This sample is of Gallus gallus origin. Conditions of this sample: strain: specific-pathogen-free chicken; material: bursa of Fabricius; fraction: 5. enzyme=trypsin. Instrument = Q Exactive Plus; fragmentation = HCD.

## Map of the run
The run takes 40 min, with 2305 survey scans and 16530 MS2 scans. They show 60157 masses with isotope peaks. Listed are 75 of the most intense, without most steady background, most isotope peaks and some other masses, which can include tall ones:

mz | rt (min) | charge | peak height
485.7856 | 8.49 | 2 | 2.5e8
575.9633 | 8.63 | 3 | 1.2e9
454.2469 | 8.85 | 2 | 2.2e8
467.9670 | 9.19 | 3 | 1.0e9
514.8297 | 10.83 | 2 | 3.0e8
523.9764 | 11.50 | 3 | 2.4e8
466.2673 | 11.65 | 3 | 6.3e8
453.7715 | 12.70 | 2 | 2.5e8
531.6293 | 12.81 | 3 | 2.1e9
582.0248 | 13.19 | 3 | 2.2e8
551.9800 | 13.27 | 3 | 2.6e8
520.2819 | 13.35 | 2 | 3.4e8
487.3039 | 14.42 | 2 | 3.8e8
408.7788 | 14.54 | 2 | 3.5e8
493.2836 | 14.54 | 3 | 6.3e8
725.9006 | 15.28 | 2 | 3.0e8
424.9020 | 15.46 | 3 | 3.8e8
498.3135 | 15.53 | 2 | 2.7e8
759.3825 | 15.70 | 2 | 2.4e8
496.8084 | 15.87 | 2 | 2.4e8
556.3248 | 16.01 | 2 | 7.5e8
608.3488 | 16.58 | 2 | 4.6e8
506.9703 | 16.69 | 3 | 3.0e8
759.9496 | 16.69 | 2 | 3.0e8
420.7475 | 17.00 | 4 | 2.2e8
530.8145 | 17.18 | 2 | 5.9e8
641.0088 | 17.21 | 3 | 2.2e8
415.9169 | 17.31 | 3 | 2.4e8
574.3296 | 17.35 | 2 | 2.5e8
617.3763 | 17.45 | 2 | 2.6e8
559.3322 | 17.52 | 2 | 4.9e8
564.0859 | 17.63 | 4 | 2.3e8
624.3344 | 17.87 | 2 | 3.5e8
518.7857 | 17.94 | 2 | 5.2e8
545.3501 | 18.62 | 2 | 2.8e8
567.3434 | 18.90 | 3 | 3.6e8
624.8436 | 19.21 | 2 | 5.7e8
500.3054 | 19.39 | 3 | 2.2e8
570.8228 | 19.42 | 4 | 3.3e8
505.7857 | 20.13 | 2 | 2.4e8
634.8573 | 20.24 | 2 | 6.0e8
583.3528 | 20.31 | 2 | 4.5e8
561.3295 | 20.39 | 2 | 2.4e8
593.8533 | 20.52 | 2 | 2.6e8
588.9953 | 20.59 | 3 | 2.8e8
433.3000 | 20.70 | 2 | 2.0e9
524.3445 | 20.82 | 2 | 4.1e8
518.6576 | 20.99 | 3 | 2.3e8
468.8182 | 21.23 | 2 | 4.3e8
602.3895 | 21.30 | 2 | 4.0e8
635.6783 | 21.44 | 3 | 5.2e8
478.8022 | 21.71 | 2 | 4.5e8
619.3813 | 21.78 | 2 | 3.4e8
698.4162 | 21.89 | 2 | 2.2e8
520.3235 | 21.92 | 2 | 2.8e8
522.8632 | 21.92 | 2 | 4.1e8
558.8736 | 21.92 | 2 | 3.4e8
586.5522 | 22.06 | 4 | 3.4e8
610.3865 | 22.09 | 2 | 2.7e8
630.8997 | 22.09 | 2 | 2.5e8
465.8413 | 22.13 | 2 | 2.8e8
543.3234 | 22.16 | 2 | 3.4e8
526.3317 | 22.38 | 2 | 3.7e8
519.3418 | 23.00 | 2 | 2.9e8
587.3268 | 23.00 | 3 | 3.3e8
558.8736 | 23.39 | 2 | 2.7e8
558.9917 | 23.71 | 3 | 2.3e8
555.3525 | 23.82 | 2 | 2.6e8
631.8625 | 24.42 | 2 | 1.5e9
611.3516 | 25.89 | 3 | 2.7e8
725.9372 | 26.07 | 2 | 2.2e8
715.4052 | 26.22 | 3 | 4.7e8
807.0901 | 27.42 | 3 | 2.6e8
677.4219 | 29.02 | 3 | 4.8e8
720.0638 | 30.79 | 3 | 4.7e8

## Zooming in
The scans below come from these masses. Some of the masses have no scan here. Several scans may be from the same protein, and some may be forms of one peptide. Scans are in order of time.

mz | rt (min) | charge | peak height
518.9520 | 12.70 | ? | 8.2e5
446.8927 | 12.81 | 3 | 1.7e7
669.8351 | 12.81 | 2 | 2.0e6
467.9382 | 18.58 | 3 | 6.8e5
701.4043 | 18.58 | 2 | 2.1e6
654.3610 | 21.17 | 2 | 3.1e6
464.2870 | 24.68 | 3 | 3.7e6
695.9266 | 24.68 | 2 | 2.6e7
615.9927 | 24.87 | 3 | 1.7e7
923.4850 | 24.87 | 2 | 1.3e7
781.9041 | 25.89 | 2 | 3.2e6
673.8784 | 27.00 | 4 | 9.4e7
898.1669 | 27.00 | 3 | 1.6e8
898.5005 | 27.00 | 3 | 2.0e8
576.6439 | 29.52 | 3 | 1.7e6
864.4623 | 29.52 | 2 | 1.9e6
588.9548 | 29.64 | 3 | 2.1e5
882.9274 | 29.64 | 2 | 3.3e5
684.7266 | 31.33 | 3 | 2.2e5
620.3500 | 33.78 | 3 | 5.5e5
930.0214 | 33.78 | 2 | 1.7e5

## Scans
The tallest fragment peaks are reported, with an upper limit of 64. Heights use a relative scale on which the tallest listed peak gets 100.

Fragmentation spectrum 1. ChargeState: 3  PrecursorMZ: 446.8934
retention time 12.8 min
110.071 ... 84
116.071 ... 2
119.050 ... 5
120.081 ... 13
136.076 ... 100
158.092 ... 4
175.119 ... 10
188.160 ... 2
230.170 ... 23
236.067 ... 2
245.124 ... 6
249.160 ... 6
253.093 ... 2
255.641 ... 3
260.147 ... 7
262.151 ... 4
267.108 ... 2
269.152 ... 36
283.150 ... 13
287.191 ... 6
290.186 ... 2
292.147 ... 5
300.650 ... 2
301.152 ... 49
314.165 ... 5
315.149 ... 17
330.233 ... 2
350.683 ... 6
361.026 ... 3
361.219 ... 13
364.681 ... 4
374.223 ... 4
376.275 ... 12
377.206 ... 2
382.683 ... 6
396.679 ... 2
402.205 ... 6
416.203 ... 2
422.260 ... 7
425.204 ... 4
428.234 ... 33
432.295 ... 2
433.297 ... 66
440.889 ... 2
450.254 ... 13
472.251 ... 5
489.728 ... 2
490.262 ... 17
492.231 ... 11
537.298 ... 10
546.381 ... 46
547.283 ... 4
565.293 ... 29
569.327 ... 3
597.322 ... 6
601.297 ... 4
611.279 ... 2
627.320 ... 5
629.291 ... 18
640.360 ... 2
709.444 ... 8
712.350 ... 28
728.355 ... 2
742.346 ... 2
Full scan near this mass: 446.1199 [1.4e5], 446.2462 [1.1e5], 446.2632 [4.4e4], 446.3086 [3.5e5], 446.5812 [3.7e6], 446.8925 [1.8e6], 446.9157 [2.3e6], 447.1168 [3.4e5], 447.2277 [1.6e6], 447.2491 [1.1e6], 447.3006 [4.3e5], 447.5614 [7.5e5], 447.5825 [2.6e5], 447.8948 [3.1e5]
Peak annotations: 175.119: y(1) +R, 262.151: y(2) +S, 361.219: y(3) +V, 490.262: y(4) +E, 627.320: y(5) +H, 314.165: y(5)(2+), 742.346: y(6) +D, 287.191: b(1) +[TMT6plex]-G, 450.254: b(2) +Y, 597.322: b(3) +F, 712.350: b(4) +D, 425.204: b(5)(2+) +H, 489.728: b(6)(2+) +E, 158.092: y(1)-NH3, 245.124: y(2)-NH3, 472.251: y(4)-H2O, 416.203: b(5)-H2O(2+), 422.260: a(2), 569.327: a(3), 440.889: precursor-H2O(3+), 253.093: internal DH, 267.108: internal HE, 110.071: H immonium, 120.081: F immonium, 136.076: Y immonium, 230.170: cleaved tag
Call: [TMT6plex]-GYFDHEVSR
P(correct): 99%
Close rivals: none
Protein: Epiplakin 1 (LOC121109863, A0A8V0XU44)

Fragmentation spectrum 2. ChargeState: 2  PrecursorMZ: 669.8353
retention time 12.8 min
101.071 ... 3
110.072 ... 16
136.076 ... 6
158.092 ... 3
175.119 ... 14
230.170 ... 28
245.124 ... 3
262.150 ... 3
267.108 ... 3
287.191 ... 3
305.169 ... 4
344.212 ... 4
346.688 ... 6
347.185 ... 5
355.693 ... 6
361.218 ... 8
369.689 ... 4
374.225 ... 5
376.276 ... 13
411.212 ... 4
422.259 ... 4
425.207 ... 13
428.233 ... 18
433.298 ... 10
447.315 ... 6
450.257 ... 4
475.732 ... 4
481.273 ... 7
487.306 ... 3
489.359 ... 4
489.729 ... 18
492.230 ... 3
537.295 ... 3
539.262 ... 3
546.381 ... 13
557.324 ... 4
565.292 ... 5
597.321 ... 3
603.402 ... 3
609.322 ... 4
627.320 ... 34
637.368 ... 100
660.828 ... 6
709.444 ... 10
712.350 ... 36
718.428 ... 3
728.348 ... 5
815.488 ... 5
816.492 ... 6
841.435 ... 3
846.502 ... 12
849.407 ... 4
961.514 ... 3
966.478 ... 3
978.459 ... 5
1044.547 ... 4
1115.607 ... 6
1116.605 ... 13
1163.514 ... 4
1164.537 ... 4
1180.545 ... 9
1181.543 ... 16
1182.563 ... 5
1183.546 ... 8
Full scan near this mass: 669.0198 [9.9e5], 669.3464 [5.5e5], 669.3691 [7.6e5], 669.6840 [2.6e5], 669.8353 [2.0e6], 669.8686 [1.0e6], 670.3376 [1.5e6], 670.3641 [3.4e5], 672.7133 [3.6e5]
The same neutral mass as scan 1, at another charge and at about the same time. Recurring here: that scan's b(3), b(4), b(5)(2+), b(6)(2+), y(1), y(2), y(3) and y(5).
Peak annotations: 175.119: y(1) +R, 262.150: y(2) +S, 361.218: y(3) +V, 627.320: y(5) +HE, 287.191: b(1) +[TMT6plex]-G, 450.257: b(2) +Y, 597.321: b(3) +F, 712.350: b(4) +D, 849.407: b(5) +H, 425.207: b(5)(2+), 978.459: b(6) +E, 489.729: b(6)(2+), 539.262: b(7)(2+) +V, 1164.537: b(8) +S, 158.092: y(1)-NH3, 245.124: y(2)-NH3, 422.259: a(2), 660.828: precursor-H2O(2+), 110.072: H immonium, 136.076: Y immonium, 230.170: cleaved tag
Call: [TMT6plex]-GYFDHEVSR
P(correct): 99%
Close rivals: none
Protein: Epiplakin 1 (LOC121109863, A0A8V0XU44)

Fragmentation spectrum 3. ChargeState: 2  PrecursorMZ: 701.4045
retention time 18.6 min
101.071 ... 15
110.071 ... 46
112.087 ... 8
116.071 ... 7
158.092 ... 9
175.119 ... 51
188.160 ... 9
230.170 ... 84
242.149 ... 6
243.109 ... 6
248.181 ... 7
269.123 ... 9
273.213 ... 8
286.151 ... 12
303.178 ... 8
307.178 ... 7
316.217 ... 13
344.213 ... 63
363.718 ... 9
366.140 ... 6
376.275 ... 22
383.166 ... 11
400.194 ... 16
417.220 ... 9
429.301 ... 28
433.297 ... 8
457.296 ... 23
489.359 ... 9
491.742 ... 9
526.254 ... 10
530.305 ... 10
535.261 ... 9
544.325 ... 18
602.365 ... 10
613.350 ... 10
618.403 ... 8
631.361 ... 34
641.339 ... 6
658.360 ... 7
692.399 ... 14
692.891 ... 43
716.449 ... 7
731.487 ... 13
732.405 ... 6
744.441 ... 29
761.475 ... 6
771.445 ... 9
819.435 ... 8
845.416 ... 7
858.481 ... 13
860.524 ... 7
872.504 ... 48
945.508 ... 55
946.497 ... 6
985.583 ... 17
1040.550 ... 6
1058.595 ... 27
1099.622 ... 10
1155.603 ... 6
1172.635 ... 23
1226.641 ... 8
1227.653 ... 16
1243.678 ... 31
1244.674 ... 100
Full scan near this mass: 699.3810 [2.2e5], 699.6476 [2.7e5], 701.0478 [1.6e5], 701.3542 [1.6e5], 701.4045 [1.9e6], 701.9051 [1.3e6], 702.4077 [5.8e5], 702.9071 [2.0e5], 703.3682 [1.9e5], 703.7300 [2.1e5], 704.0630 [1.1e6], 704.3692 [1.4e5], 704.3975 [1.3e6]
Peak annotations: 175.119: y(1) +R, 303.178: y(2) +Q, 417.220: y(3) +N, 530.305: y(4) +L, 658.360: y(5) +Q, 771.445: y(6) +L, 858.481: y(7) +S, 945.508: y(8) +S, 1058.595: y(9) +I, 344.213: b(1) +[TMT6plex]-N, 457.296: b(2) +I, 544.325: b(3) +S, 631.361: b(4) +S, 744.441: b(5) +L, 872.504: b(6) +Q, 985.583: b(7) +L, 1099.622: b(8) +N, 158.092: y(1)-NH3, 286.151: y(2)-NH3, 400.194: y(3)-NH3, 641.339: y(5)-NH3, 613.350: b(4)-H2O, 316.217: a(1), 429.301: a(2), 716.449: a(5), 692.399: precursor-H2O(2+), 692.891: precursor-NH3(2+), 242.149: internal LQ, 243.109: internal NQ, 101.071: Q immonium, 112.087: R-NH3 immonium, 230.170: cleaved tag
Call: [TMT6plex]-NISSLQLNQR
P(correct): 99%
Close rivals: none
Protein: Nucleolar protein 8 (NOL8, A0A8V1A7W3)

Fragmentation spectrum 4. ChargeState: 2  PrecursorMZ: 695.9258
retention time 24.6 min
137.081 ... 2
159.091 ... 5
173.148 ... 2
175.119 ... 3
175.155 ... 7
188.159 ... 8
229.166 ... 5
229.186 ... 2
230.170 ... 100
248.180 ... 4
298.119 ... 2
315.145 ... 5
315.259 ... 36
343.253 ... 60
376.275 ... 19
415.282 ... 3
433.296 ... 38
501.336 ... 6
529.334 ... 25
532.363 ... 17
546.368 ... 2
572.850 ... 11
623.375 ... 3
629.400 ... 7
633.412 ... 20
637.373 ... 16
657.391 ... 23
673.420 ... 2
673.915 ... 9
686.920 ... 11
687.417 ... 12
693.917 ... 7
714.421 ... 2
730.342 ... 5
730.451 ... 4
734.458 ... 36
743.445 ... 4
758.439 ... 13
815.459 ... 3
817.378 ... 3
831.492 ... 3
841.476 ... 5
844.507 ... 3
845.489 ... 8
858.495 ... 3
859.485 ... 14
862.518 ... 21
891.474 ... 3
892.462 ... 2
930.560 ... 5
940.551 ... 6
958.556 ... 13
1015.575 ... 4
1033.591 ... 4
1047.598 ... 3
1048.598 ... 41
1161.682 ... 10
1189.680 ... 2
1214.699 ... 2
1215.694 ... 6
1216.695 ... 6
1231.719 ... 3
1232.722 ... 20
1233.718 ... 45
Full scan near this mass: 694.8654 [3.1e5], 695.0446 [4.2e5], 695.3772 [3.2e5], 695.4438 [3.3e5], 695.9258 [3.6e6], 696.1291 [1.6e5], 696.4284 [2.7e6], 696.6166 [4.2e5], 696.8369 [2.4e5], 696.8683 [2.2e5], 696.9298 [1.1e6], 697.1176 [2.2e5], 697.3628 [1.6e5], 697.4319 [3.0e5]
Peak annotations: 376.275: y(1) +K[TMT6plex], 433.296: y(2) +G, 532.363: y(3) +V, 633.412: y(4) +T, 734.458: y(5) +T, 862.518: y(6) +Q, 1048.598: y(7) +W, 343.253: b(1) +[TMT6plex]-L, 529.334: b(2) +W, 657.391: b(3) +Q, 758.439: b(4) +T, 859.485: b(5) +T, 958.556: b(6) +V, 1015.575: b(7) +G, 415.282: y(2)-H2O, 844.507: y(6)-H2O, 845.489: y(6)-NH3, 841.476: b(5)-H2O, 940.551: b(6)-H2O, 315.259: a(1), 501.336: a(2), 629.400: a(3), 831.492: a(5), 930.560: a(6), 686.920: precursor-H2O(2+), 687.417: precursor-NH3(2+), 315.145: internal WQ, 159.091: W immonium, 230.170: cleaved tag
Call: [TMT6plex]-LWQTTVGK[TMT6plex]
P(correct): 99%
Close rivals: none
Protein: Serine-threonine kinase receptor-associated protein (STRAP, Q5ZL33)

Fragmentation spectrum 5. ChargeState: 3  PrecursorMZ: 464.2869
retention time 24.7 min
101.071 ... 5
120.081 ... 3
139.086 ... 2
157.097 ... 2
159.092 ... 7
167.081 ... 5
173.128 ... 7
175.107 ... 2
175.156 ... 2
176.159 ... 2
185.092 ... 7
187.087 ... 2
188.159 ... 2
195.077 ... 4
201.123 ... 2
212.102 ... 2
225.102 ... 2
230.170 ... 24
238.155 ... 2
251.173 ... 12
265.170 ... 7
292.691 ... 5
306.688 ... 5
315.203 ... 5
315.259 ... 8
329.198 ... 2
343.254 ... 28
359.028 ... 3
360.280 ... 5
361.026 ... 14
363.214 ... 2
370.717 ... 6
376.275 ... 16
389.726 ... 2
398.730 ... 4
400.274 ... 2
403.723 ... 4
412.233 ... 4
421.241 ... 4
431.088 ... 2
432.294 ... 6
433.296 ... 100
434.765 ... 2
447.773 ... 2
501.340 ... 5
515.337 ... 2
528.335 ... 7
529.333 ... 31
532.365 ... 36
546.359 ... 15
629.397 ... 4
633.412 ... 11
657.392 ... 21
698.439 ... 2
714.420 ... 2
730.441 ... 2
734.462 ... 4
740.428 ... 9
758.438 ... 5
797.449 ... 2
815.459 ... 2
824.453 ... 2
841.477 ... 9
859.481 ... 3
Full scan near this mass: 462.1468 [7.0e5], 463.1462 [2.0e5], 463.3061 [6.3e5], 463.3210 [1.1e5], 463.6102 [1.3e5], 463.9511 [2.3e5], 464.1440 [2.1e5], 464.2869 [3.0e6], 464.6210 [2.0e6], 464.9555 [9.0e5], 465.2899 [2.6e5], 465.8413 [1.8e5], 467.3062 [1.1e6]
The same neutral mass as scan 4, in a different charge state and at about the same time. The peaks in common include scan 4's b(3), b(4), b(5), y(1), y(2), y(3), y(4) and y(5).
Peak annotations: 376.275: y(1) +K[TMT6plex], 433.296: y(2) +G, 532.365: y(3) +V, 633.412: y(4) +T, 734.462: y(5) +T, 343.254: b(1) +[TMT6plex]-L, 529.333: b(2) +W, 657.392: b(3) +Q, 758.438: b(4) +T, 859.481: b(5) +T, 515.337: y(3)-NH3, 740.428: b(4)-H2O, 841.477: b(5)-H2O, 315.259: a(1), 501.340: a(2), 629.397: a(3), 730.441: a(4), 157.097: internal VG, 173.128: internal TV-CO, 201.123: internal TV, 101.071: Q immonium, 159.092: W immonium, 230.170: cleaved tag
Call: [TMT6plex]-LWQTTVGK[TMT6plex]
P(correct): 99%
Close rivals: none
Protein: Serine-threonine kinase receptor-associated protein (STRAP, Q5ZL33)

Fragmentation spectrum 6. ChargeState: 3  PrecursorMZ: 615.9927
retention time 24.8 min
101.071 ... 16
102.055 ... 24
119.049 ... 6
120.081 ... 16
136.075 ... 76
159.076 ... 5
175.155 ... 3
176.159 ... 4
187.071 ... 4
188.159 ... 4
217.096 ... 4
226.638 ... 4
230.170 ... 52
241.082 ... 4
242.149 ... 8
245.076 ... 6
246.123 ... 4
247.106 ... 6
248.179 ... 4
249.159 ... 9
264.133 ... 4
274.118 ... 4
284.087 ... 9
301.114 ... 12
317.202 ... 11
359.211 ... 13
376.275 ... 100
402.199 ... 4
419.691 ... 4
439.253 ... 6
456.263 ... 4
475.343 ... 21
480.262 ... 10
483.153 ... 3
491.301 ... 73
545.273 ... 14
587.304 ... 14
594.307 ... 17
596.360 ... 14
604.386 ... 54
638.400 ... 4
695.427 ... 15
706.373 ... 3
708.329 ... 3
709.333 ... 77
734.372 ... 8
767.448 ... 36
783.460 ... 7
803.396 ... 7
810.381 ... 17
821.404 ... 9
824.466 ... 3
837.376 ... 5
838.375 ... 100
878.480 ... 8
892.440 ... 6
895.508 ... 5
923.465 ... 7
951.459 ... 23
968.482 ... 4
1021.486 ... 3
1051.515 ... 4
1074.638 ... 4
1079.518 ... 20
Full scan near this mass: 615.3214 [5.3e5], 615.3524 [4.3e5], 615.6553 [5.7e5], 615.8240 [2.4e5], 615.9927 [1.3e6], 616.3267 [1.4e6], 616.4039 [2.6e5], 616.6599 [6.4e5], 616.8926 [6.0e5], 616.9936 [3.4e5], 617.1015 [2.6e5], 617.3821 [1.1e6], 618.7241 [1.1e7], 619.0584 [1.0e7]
Peak annotations: 376.275: y(1) +K[TMT6plex], 491.301: y(2) +D, 604.386: y(3) +L, 767.448: y(4) +Y, 895.508: y(5) +Q, 317.202: b(1) +[TMT6plex]-S, 480.262: b(2) +Y, 594.307: b(3) +N, 709.333: b(4) +D, 838.375: b(5) +E, 951.459: b(6) +L, 1079.518: b(7) +Q, 878.480: y(5)-NH3, 439.253: y(5)-H2O(2+), 810.381: a(5), 923.465: a(6), 242.149: internal LQ, 245.076: internal DE, 101.071: Q immonium, 102.055: E immonium, 136.075: Y immonium, 230.170: cleaved tag
Call: [TMT6plex]-SYNDELQYLDK[TMT6plex]
P(correct): 99%
Close rivals: none
Protein: RNA-splicing ligase RtcB homolog (RTCB, F1NYI3)

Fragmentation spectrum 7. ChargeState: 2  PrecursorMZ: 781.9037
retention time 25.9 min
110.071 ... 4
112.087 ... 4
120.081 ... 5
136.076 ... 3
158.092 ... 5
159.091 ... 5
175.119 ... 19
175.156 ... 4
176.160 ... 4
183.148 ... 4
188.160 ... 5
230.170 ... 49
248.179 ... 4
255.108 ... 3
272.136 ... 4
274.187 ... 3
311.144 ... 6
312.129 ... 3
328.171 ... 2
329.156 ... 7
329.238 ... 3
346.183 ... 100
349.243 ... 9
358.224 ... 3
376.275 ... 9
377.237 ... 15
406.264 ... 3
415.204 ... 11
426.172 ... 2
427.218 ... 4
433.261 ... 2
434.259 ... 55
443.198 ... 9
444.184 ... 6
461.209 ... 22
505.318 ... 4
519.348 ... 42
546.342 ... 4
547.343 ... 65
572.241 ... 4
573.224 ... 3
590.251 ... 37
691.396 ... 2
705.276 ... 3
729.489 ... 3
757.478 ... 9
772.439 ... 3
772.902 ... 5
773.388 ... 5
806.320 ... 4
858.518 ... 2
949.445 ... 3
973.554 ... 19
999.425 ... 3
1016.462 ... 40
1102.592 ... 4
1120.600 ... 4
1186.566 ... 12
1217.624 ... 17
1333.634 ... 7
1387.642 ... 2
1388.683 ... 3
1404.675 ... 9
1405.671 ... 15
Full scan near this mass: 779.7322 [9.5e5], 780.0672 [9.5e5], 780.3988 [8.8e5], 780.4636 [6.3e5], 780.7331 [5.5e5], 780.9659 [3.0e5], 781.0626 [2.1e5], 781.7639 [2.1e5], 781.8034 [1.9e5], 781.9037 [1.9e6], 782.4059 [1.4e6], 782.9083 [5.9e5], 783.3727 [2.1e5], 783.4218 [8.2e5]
Peak annotations: nothing assigned
Call: unassigned

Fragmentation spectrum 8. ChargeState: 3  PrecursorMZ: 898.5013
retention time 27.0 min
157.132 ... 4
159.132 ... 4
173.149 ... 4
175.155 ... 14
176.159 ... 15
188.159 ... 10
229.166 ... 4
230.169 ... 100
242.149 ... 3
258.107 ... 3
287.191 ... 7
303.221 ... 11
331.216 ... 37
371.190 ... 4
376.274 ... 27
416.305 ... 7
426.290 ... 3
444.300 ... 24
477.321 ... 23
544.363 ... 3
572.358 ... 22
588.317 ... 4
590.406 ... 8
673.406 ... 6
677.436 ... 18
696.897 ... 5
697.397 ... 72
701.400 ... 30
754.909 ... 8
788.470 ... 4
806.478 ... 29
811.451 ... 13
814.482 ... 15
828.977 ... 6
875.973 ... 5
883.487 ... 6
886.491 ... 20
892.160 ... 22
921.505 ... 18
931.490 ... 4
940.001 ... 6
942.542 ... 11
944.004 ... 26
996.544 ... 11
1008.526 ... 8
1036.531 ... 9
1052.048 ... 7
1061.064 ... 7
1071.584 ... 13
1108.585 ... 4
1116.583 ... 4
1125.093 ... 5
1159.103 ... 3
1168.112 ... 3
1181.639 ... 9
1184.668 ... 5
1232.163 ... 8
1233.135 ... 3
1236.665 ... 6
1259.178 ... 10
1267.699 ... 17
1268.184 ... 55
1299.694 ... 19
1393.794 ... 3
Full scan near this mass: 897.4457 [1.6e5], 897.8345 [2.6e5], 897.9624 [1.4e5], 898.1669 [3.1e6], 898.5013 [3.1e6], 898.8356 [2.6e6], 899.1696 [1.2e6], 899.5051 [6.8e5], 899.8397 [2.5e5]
Peak annotations: 376.274: y(1) +K[TMT6plex], 477.321: y(2) +T, 590.406: y(3) +L, 677.436: y(4) +S, 806.478: y(5) +E, 921.505: y(6) +D, 1036.531: y(7) +D, 1393.794: y(8) +K[TMT6plex], 697.397: y(8)(2+), 754.909: y(9)(2+) +D, 811.451: y(10)(2+) +L, 875.973: y(11)(2+) +E, 940.001: y(12)(2+) +Q, 996.544: y(13)(2+) +L, 1061.064: y(14)(2+) +E, 1125.093: y(15)(2+) +Q, 1181.639: y(16)(2+) +L, 331.216: b(1) +[TMT6plex]-T, 444.300: b(2) +L, 572.358: b(3) +Q, 701.400: b(4) +E, 814.482: b(5) +L, 942.542: b(6) +Q, 1071.584: b(7) +E, 1184.668: b(8) +L, 1299.694: b(9) +D, 828.977: b(10)(2+) +K[TMT6plex], 886.491: b(11)(2+) +D, 944.004: b(12)(2+) +D, 1008.526: b(13)(2+) +E, 1052.048: b(14)(2+) +S, 1108.585: b(15)(2+) +L, 1159.103: b(16)(2+) +T, 287.191: y(3)-NH3(2+), 788.470: y(5)-H2O, 931.490: y(12)-NH3(2+), 1116.583: y(15)-NH3(2+), 426.290: b(2)-H2O, 303.221: a(1), 416.305: a(2), 544.363: a(3), 673.406: a(4), 892.160: precursor-H2O(3+), 242.149: internal LQ, 258.107: internal QE, 371.190: internal LQE, 588.317: internal DK[TMT6plex]D, 230.169: cleaved tag
Call: [TMT6plex]-TLQELQELDK[TMT6plex]DDESLTK[TMT6plex] isolated at M+1
P(correct): 99%
Close rivals: none
Protein: Rho GDP dissociation inhibitor beta (ARHGDIB, F1NLT8)

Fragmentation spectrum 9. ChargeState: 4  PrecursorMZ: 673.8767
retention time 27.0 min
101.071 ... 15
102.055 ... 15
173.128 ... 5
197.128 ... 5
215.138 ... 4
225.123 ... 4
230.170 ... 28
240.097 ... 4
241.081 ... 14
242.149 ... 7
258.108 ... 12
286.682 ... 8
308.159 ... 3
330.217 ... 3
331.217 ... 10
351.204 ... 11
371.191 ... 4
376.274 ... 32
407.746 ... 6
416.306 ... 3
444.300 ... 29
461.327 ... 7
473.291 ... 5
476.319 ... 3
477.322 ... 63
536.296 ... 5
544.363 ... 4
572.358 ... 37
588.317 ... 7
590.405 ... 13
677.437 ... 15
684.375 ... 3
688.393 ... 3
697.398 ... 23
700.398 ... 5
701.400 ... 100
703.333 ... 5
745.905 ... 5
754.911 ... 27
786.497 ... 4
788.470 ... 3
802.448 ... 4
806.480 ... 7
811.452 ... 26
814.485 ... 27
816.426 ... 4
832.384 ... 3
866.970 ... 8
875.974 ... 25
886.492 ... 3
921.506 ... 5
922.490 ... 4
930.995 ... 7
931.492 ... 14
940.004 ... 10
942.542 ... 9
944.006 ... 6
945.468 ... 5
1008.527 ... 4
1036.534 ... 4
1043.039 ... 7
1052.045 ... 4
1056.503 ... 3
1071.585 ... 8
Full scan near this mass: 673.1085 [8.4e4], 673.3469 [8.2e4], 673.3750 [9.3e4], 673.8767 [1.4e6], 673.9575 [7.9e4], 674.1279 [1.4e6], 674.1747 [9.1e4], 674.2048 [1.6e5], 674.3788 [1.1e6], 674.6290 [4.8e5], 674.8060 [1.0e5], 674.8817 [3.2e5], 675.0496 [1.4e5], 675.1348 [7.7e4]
Peak annotations: 376.274: y(1) +K[TMT6plex], 477.322: y(2) +T, 590.405: y(3) +L, 677.437: y(4) +S, 806.480: y(5) +E, 921.506: y(6) +D, 1036.534: y(7) +D, 697.398: y(8)(2+) +K[TMT6plex], 754.911: y(9)(2+) +D, 811.452: y(10)(2+) +L, 875.974: y(11)(2+) +E, 940.004: y(12)(2+) +Q, 331.217: b(1) +[TMT6plex]-T, 444.300: b(2) +L, 572.358: b(3) +Q, 701.400: b(4) +E, 814.485: b(5) +L, 942.542: b(6) +Q, 1071.585: b(7) +E, 886.492: b(11)(2+), 944.006: b(12)(2+) +D, 1008.527: b(13)(2+) +E, 1052.045: b(14)(2+) +S, 330.217: y(4)-H2O(2+), 788.470: y(5)-H2O, 688.393: y(8)-H2O(2+), 745.905: y(9)-H2O(2+), 802.448: y(10)-H2O(2+), 866.970: y(11)-H2O(2+), 930.995: y(12)-H2O(2+), 931.492: y(12)-NH3(2+), 684.375: b(4)-NH3, 1043.039: b(14)-H2O(2+), 416.306: a(2), 544.363: a(3), 197.128: internal LT-H2O, 215.138: internal LT, 240.097: internal QE-H2O, 242.149: internal LQ, 258.108: internal QE, 371.191: internal LQE, 473.291: internal DK[TMT6plex], 588.317: internal DK[TMT6plex]D, 101.071: Q immonium, 102.055: E immonium, 230.170: cleaved tag
Call: [TMT6plex]-TLQELQELDK[TMT6plex]DDESLTK[TMT6plex]
P(correct): 99%
Close rivals: none
Protein: Rho GDP dissociation inhibitor beta (ARHGDIB, F1NLT8)

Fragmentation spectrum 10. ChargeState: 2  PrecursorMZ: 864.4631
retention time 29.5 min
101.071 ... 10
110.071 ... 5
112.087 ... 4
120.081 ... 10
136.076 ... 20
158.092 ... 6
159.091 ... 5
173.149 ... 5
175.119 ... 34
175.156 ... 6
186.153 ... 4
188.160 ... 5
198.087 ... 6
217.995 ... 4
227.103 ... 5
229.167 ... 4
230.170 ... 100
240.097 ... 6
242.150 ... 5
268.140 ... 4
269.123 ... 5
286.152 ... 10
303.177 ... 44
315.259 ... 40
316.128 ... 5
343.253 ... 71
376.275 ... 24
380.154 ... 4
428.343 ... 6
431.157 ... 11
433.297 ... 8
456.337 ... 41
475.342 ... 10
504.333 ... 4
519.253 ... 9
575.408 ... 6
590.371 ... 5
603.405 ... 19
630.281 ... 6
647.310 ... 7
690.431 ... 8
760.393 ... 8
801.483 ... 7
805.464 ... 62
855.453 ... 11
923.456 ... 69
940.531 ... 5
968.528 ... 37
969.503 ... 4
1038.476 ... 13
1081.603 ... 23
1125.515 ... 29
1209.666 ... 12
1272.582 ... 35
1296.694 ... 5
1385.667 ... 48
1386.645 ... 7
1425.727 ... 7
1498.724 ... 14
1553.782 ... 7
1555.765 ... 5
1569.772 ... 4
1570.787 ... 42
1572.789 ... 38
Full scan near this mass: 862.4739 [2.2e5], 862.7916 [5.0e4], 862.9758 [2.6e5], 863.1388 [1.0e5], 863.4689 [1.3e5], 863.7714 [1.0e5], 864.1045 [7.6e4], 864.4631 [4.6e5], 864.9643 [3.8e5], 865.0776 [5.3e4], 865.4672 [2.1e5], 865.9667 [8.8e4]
Peak annotations: 175.119: y(1) +R, 303.177: y(2) +Q, 519.253: y(4) +SE, 647.310: y(5) +Q, 760.393: y(6) +I, 923.456: y(7) +Y, 1038.476: y(8) +D, 1125.515: y(9) +S, 1272.582: y(10) +F, 1385.667: y(11) +L, 343.253: b(1) +[TMT6plex]-L, 456.337: b(2) +L, 603.405: b(3) +F, 690.431: b(4) +S, 805.464: b(5) +D, 968.528: b(6) +Y, 1081.603: b(7) +I, 1209.666: b(8) +Q, 1296.694: b(9) +S, 158.092: y(1)-NH3, 286.152: y(2)-NH3, 630.281: y(5)-NH3, 315.259: a(1), 428.343: a(2), 575.408: a(3), 940.531: a(6), 855.453: precursor-H2O(2+), 242.150: internal IQ, 101.071: Q immonium, 112.087: R-NH3 immonium, 120.081: F immonium, 136.076: Y immonium, 230.170: cleaved tag
Call: [TMT6plex]-LLFSDYIQSEQR
P(correct): 99%
Close rivals: none
Protein: Epiplakin 1 (LOC121109863, A0A8V0XU44)

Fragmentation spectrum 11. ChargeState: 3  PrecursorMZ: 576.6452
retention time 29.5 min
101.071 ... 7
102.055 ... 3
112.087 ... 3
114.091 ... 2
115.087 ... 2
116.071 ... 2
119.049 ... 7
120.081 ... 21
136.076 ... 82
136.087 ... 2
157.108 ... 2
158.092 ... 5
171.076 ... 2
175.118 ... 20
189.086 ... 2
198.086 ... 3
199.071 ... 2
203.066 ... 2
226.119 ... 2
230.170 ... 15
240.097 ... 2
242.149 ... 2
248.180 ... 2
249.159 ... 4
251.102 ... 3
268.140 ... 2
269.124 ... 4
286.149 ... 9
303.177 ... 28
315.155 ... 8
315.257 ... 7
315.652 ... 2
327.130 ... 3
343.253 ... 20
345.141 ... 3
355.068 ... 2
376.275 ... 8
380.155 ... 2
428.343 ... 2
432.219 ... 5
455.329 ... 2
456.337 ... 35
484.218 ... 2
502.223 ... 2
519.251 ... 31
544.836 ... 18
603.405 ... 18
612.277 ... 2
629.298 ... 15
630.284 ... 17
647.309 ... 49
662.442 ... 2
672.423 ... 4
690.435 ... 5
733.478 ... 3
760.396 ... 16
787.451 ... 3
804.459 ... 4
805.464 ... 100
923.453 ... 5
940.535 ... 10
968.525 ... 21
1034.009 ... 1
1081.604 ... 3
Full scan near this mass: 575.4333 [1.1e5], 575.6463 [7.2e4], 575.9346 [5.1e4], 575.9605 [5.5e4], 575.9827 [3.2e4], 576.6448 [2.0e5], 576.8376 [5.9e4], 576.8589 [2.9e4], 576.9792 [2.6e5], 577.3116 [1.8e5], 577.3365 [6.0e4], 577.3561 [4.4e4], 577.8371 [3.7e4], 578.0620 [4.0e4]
The same neutral mass as scan 10, in a different charge state and at about the same time. Shared peaks include scan 10's b(6), b(7), y(1), y(2), y(4), y(5), y(6) and y(7).
Peak annotations: 175.118: y(1) +R, 303.177: y(2) +Q, 432.219: y(3) +E, 519.251: y(4) +S, 647.309: y(5) +Q, 760.396: y(6) +I, 923.453: y(7) +Y, 343.253: b(1) +[TMT6plex]-L, 456.337: b(2) +L, 603.405: b(3) +F, 690.435: b(4) +S, 805.464: b(5) +D, 968.525: b(6) +Y, 1081.604: b(7) +I, 157.108: y(1)-H2O, 158.092: y(1)-NH3, 286.149: y(2)-NH3, 502.223: y(4)-NH3, 629.298: y(5)-H2O, 630.284: y(5)-NH3, 315.155: y(5)-H2O(2+), 672.423: b(4)-H2O, 787.451: b(5)-H2O, 315.257: a(1), 428.343: a(2), 662.442: a(4), 940.535: a(6), 203.066: internal SD, 242.149: internal IQ, 327.130: internal QSE-H2O, 345.141: internal QSE, 101.071: Q immonium, 102.055: E immonium, 112.087: R-NH3 immonium, 120.081: F immonium, 136.076: Y immonium, 230.170: cleaved tag
Call: [TMT6plex]-LLFSDYIQSEQR
P(correct): 99%
Close rivals: none
Protein: Epiplakin 1 (LOC121109863, A0A8V0XU44)

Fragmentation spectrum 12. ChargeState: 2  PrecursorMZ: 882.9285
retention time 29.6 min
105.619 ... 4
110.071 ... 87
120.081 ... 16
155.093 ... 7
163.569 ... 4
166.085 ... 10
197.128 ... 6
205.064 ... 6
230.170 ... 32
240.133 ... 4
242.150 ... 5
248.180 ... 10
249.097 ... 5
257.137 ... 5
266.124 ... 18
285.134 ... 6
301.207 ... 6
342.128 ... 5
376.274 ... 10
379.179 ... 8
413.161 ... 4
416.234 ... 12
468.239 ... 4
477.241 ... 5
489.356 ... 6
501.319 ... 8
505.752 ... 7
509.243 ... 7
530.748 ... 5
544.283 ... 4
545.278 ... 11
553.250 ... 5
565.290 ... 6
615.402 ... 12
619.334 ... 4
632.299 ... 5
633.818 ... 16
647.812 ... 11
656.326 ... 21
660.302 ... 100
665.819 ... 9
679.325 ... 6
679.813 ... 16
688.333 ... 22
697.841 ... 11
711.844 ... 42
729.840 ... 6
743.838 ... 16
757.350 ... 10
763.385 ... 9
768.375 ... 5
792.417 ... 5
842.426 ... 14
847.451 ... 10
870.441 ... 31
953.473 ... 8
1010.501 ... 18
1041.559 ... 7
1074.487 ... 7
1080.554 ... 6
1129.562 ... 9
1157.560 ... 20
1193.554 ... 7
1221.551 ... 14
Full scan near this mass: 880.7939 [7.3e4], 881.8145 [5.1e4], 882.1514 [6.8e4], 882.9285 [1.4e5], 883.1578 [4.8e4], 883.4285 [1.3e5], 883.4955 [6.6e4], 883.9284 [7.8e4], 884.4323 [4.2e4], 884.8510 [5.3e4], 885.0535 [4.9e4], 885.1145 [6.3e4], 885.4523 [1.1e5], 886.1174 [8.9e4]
Peak annotations: 166.085: y(1) +F, 544.283: y(4) +HQI, 301.207: b(1) +[TMT6plex]-A, 416.234: b(2) +D, 545.278: b(3) +E, 660.302: b(4) +D, 757.350: b(5) +P, 870.441: b(6) +I, 1074.487: b(8) +M[Oxidation]G, 1221.551: b(9) +F, 679.813: b(10)(2+) +H, 743.838: b(11)(2+) +Q, 953.473: b(7)-CH4SO, 1010.501: b(8)-CH4SO, 1157.560: b(9)-CH4SO, 205.064: internal M[Oxidation]G, 242.150: internal QI, 257.137: internal FH-CO, 266.124: internal HQ, 285.134: internal FH, 342.128: internal EDP, 110.071: H immonium, 120.081: F immonium, 230.170: cleaved tag
Call: [TMT6plex]-ADEDPIM[Oxidation]GFHQIF
P(correct): 99%
Close rivals: none
Protein: Nuclear transport factor 2 (NUTF2, F1NLL4)

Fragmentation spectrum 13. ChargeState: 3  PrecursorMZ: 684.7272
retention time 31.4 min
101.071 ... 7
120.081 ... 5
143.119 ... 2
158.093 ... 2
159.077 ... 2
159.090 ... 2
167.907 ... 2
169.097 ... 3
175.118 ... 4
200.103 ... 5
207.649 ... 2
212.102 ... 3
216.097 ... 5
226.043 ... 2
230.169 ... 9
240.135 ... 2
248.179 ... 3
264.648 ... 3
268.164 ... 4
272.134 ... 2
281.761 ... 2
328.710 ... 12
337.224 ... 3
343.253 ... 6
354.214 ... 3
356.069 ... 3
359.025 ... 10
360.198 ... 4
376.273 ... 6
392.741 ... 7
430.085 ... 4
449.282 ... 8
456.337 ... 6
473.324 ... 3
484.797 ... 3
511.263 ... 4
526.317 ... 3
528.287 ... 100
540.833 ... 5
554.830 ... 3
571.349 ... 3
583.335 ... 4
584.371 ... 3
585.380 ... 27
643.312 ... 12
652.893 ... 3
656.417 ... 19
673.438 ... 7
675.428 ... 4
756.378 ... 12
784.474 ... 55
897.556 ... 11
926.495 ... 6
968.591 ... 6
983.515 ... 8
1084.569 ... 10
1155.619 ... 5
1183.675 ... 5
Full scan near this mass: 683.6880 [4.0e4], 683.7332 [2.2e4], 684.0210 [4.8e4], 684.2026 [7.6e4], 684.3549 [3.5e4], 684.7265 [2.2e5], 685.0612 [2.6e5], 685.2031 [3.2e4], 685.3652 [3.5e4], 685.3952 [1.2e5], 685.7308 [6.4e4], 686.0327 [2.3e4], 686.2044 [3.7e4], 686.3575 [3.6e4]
Peak annotations: 175.118: y(1) +R, 360.198: y(4) +AGG, 528.287: y(6) +PA, 264.648: y(6)(2+), 643.312: y(7) +D, 926.495: y(10) +GLI, 983.515: y(11) +G, 1084.569: y(12) +T, 1155.619: y(13) +A, 343.253: b(1) +[TMT6plex]-L, 456.337: b(2) +L, 585.380: b(3) +E, 656.417: b(4) +A, 784.474: b(5) +Q, 897.556: b(6) +L, 968.591: b(7) +A, 1183.675: b(10) +TGG, 158.093: y(1)-NH3, 272.134: y(3)-NH3, 511.263: y(6)-NH3, 159.077: internal TG, 169.097: internal PA, 200.103: internal AQ, 216.097: internal TGG, 240.135: internal PAA, 101.071: Q immonium, 230.169: cleaved tag
Call: [TMT6plex]-LLEAQLATGGLIDPAAGGR
P(correct): 99%
Close rivals: none
Protein: Epiplakin 1 (LOC121109863, A0A8V0XU44)

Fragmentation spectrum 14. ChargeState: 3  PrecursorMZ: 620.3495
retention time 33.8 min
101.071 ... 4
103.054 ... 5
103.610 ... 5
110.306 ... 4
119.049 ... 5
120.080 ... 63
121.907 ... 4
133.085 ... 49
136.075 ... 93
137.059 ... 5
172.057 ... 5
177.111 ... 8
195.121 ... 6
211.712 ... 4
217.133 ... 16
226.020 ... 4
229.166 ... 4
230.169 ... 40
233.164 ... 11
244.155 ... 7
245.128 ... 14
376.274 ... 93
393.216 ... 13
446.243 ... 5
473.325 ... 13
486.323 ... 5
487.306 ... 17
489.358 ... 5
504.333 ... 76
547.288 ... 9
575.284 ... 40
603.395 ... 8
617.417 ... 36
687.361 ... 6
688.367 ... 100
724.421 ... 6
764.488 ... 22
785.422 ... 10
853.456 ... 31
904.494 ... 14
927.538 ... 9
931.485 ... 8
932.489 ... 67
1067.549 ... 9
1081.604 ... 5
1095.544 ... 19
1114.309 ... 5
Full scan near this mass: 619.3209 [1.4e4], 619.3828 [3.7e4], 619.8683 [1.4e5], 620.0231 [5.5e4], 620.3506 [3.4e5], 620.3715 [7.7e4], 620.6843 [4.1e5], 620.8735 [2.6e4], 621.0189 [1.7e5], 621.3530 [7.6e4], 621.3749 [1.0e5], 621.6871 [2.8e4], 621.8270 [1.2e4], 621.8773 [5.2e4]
Peak annotations: 376.274: y(1) +K[TMT6plex], 504.333: y(2) +Q, 617.417: y(3) +L, 764.488: y(4) +F, 927.538: y(5) +Y, 446.243: b(2) +[TMT6plex]-ES, 575.284: b(3) +E, 688.367: b(4) +L, 785.422: b(5) +P, 932.489: b(6) +F, 1095.544: b(7) +Y, 486.323: y(2)-H2O, 487.306: y(2)-NH3, 244.155: y(2)-NH3(2+), 547.288: a(3), 904.494: a(6), 217.133: internal PF-CO, 245.128: internal PF, 101.071: Q immonium, 120.080: F immonium, 136.075: Y immonium, 230.169: cleaved tag
Call: [TMT6plex]-ESELPFYFLQK[TMT6plex]
P(correct): 99%
Close rivals: none
Protein: GTPase, very large interferon inducible pseudo 1 (GVINP1, A0A8V0Y6R0)

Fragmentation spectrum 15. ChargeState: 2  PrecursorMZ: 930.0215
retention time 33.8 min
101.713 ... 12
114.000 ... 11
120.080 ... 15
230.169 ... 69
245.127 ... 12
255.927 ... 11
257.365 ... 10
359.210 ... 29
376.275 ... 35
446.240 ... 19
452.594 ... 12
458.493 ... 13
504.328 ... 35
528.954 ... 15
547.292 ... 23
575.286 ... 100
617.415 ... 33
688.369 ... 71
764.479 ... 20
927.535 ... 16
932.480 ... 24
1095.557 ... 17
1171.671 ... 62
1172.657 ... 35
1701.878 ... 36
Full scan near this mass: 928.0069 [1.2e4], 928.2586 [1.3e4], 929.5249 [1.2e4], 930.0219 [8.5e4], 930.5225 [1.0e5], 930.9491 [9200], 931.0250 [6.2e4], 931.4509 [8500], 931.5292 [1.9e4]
Same neutral mass as scan 14, at another charge and at about the same time. Recurring here: that scan's b(4), b(6), b(7), y(1), y(2), y(3), y(4) and y(5).
Peak annotations: 376.275: y(1) +K[TMT6plex], 504.328: y(2) +Q, 617.415: y(3) +L, 764.479: y(4) +F, 927.535: y(5) +Y, 1171.671: y(7) +PF, 359.210: b(1) +[TMT6plex]-E, 446.240: b(2) +S, 575.286: b(3) +E, 688.369: b(4) +L, 932.480: b(6) +PF, 1095.557: b(7) +Y, 547.292: a(3), 245.127: internal PF, 120.080: F immonium, 230.169: cleaved tag
Call: [TMT6plex]-ESELPFYFLQK[TMT6plex]
P(correct): 99%
Close rivals: none
Protein: GTPase, very large interferon inducible pseudo 1 (GVINP1, A0A8V0Y6R0)

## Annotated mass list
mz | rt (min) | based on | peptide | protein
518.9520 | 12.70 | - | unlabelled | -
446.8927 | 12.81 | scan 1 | [TMT6plex]-GYFDHEVSR | Epiplakin 1 (A0A8V0XU44)
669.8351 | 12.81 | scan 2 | [TMT6plex]-GYFDHEVSR | Epiplakin 1 (A0A8V0XU44)
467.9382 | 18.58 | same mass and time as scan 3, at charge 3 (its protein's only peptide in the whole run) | [TMT6plex]-NISSLQLNQR | NOL8 (rests on one peptide)
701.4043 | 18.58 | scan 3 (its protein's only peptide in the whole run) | [TMT6plex]-NISSLQLNQR | NOL8 (rests on one peptide)
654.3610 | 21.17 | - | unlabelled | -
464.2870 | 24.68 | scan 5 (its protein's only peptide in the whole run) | [TMT6plex]-LWQTTVGK[TMT6plex] | STRAP (rests on one peptide)
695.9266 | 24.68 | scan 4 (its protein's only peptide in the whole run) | [TMT6plex]-LWQTTVGK[TMT6plex] | STRAP (rests on one peptide)
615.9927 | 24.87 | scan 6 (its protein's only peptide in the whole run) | [TMT6plex]-SYNDELQYLDK[TMT6plex] | RTCB (rests on one peptide)
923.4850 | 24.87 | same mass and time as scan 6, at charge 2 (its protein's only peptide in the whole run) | [TMT6plex]-SYNDELQYLDK[TMT6plex] | RTCB (rests on one peptide)
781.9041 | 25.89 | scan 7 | unlabelled | -
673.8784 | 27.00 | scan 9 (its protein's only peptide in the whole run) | [TMT6plex]-TLQELQELDK[TMT6plex]DDESLTK[TMT6plex] | ARHGDIB (rests on one peptide)
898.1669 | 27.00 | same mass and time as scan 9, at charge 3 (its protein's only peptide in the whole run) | [TMT6plex]-TLQELQELDK[TMT6plex]DDESLTK[TMT6plex] | ARHGDIB (rests on one peptide)
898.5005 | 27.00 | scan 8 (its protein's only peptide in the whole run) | [TMT6plex]-TLQELQELDK[TMT6plex]DDESLTK[TMT6plex] isolated at M+1 | ARHGDIB (rests on one peptide)
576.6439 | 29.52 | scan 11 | [TMT6plex]-LLFSDYIQSEQR | Epiplakin 1 (A0A8V0XU44)
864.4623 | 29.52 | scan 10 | [TMT6plex]-LLFSDYIQSEQR | Epiplakin 1 (A0A8V0XU44)
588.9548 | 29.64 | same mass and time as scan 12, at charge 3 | [TMT6plex]-ADEDPIM[Oxidation]GFHQIF | NUTF2
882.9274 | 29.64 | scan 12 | [TMT6plex]-ADEDPIM[Oxidation]GFHQIF | NUTF2
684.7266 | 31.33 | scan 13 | [TMT6plex]-LLEAQLATGGLIDPAAGGR | Epiplakin 1 (A0A8V0XU44)
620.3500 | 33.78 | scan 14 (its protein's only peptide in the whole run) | [TMT6plex]-ESELPFYFLQK[TMT6plex] | GVINP1 (rests on one peptide)
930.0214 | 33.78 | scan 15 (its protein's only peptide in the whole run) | [TMT6plex]-ESELPFYFLQK[TMT6plex] | GVINP1 (rests on one peptide)

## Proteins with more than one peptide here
- Scans 1, 2, 10, 11 and 13: 3 peptides of Epiplakin 1 (LOC121109863, A0A8V0XU44). These scans cover residues 196-214, 557-568 and 2413-2421 of its 3373 residues.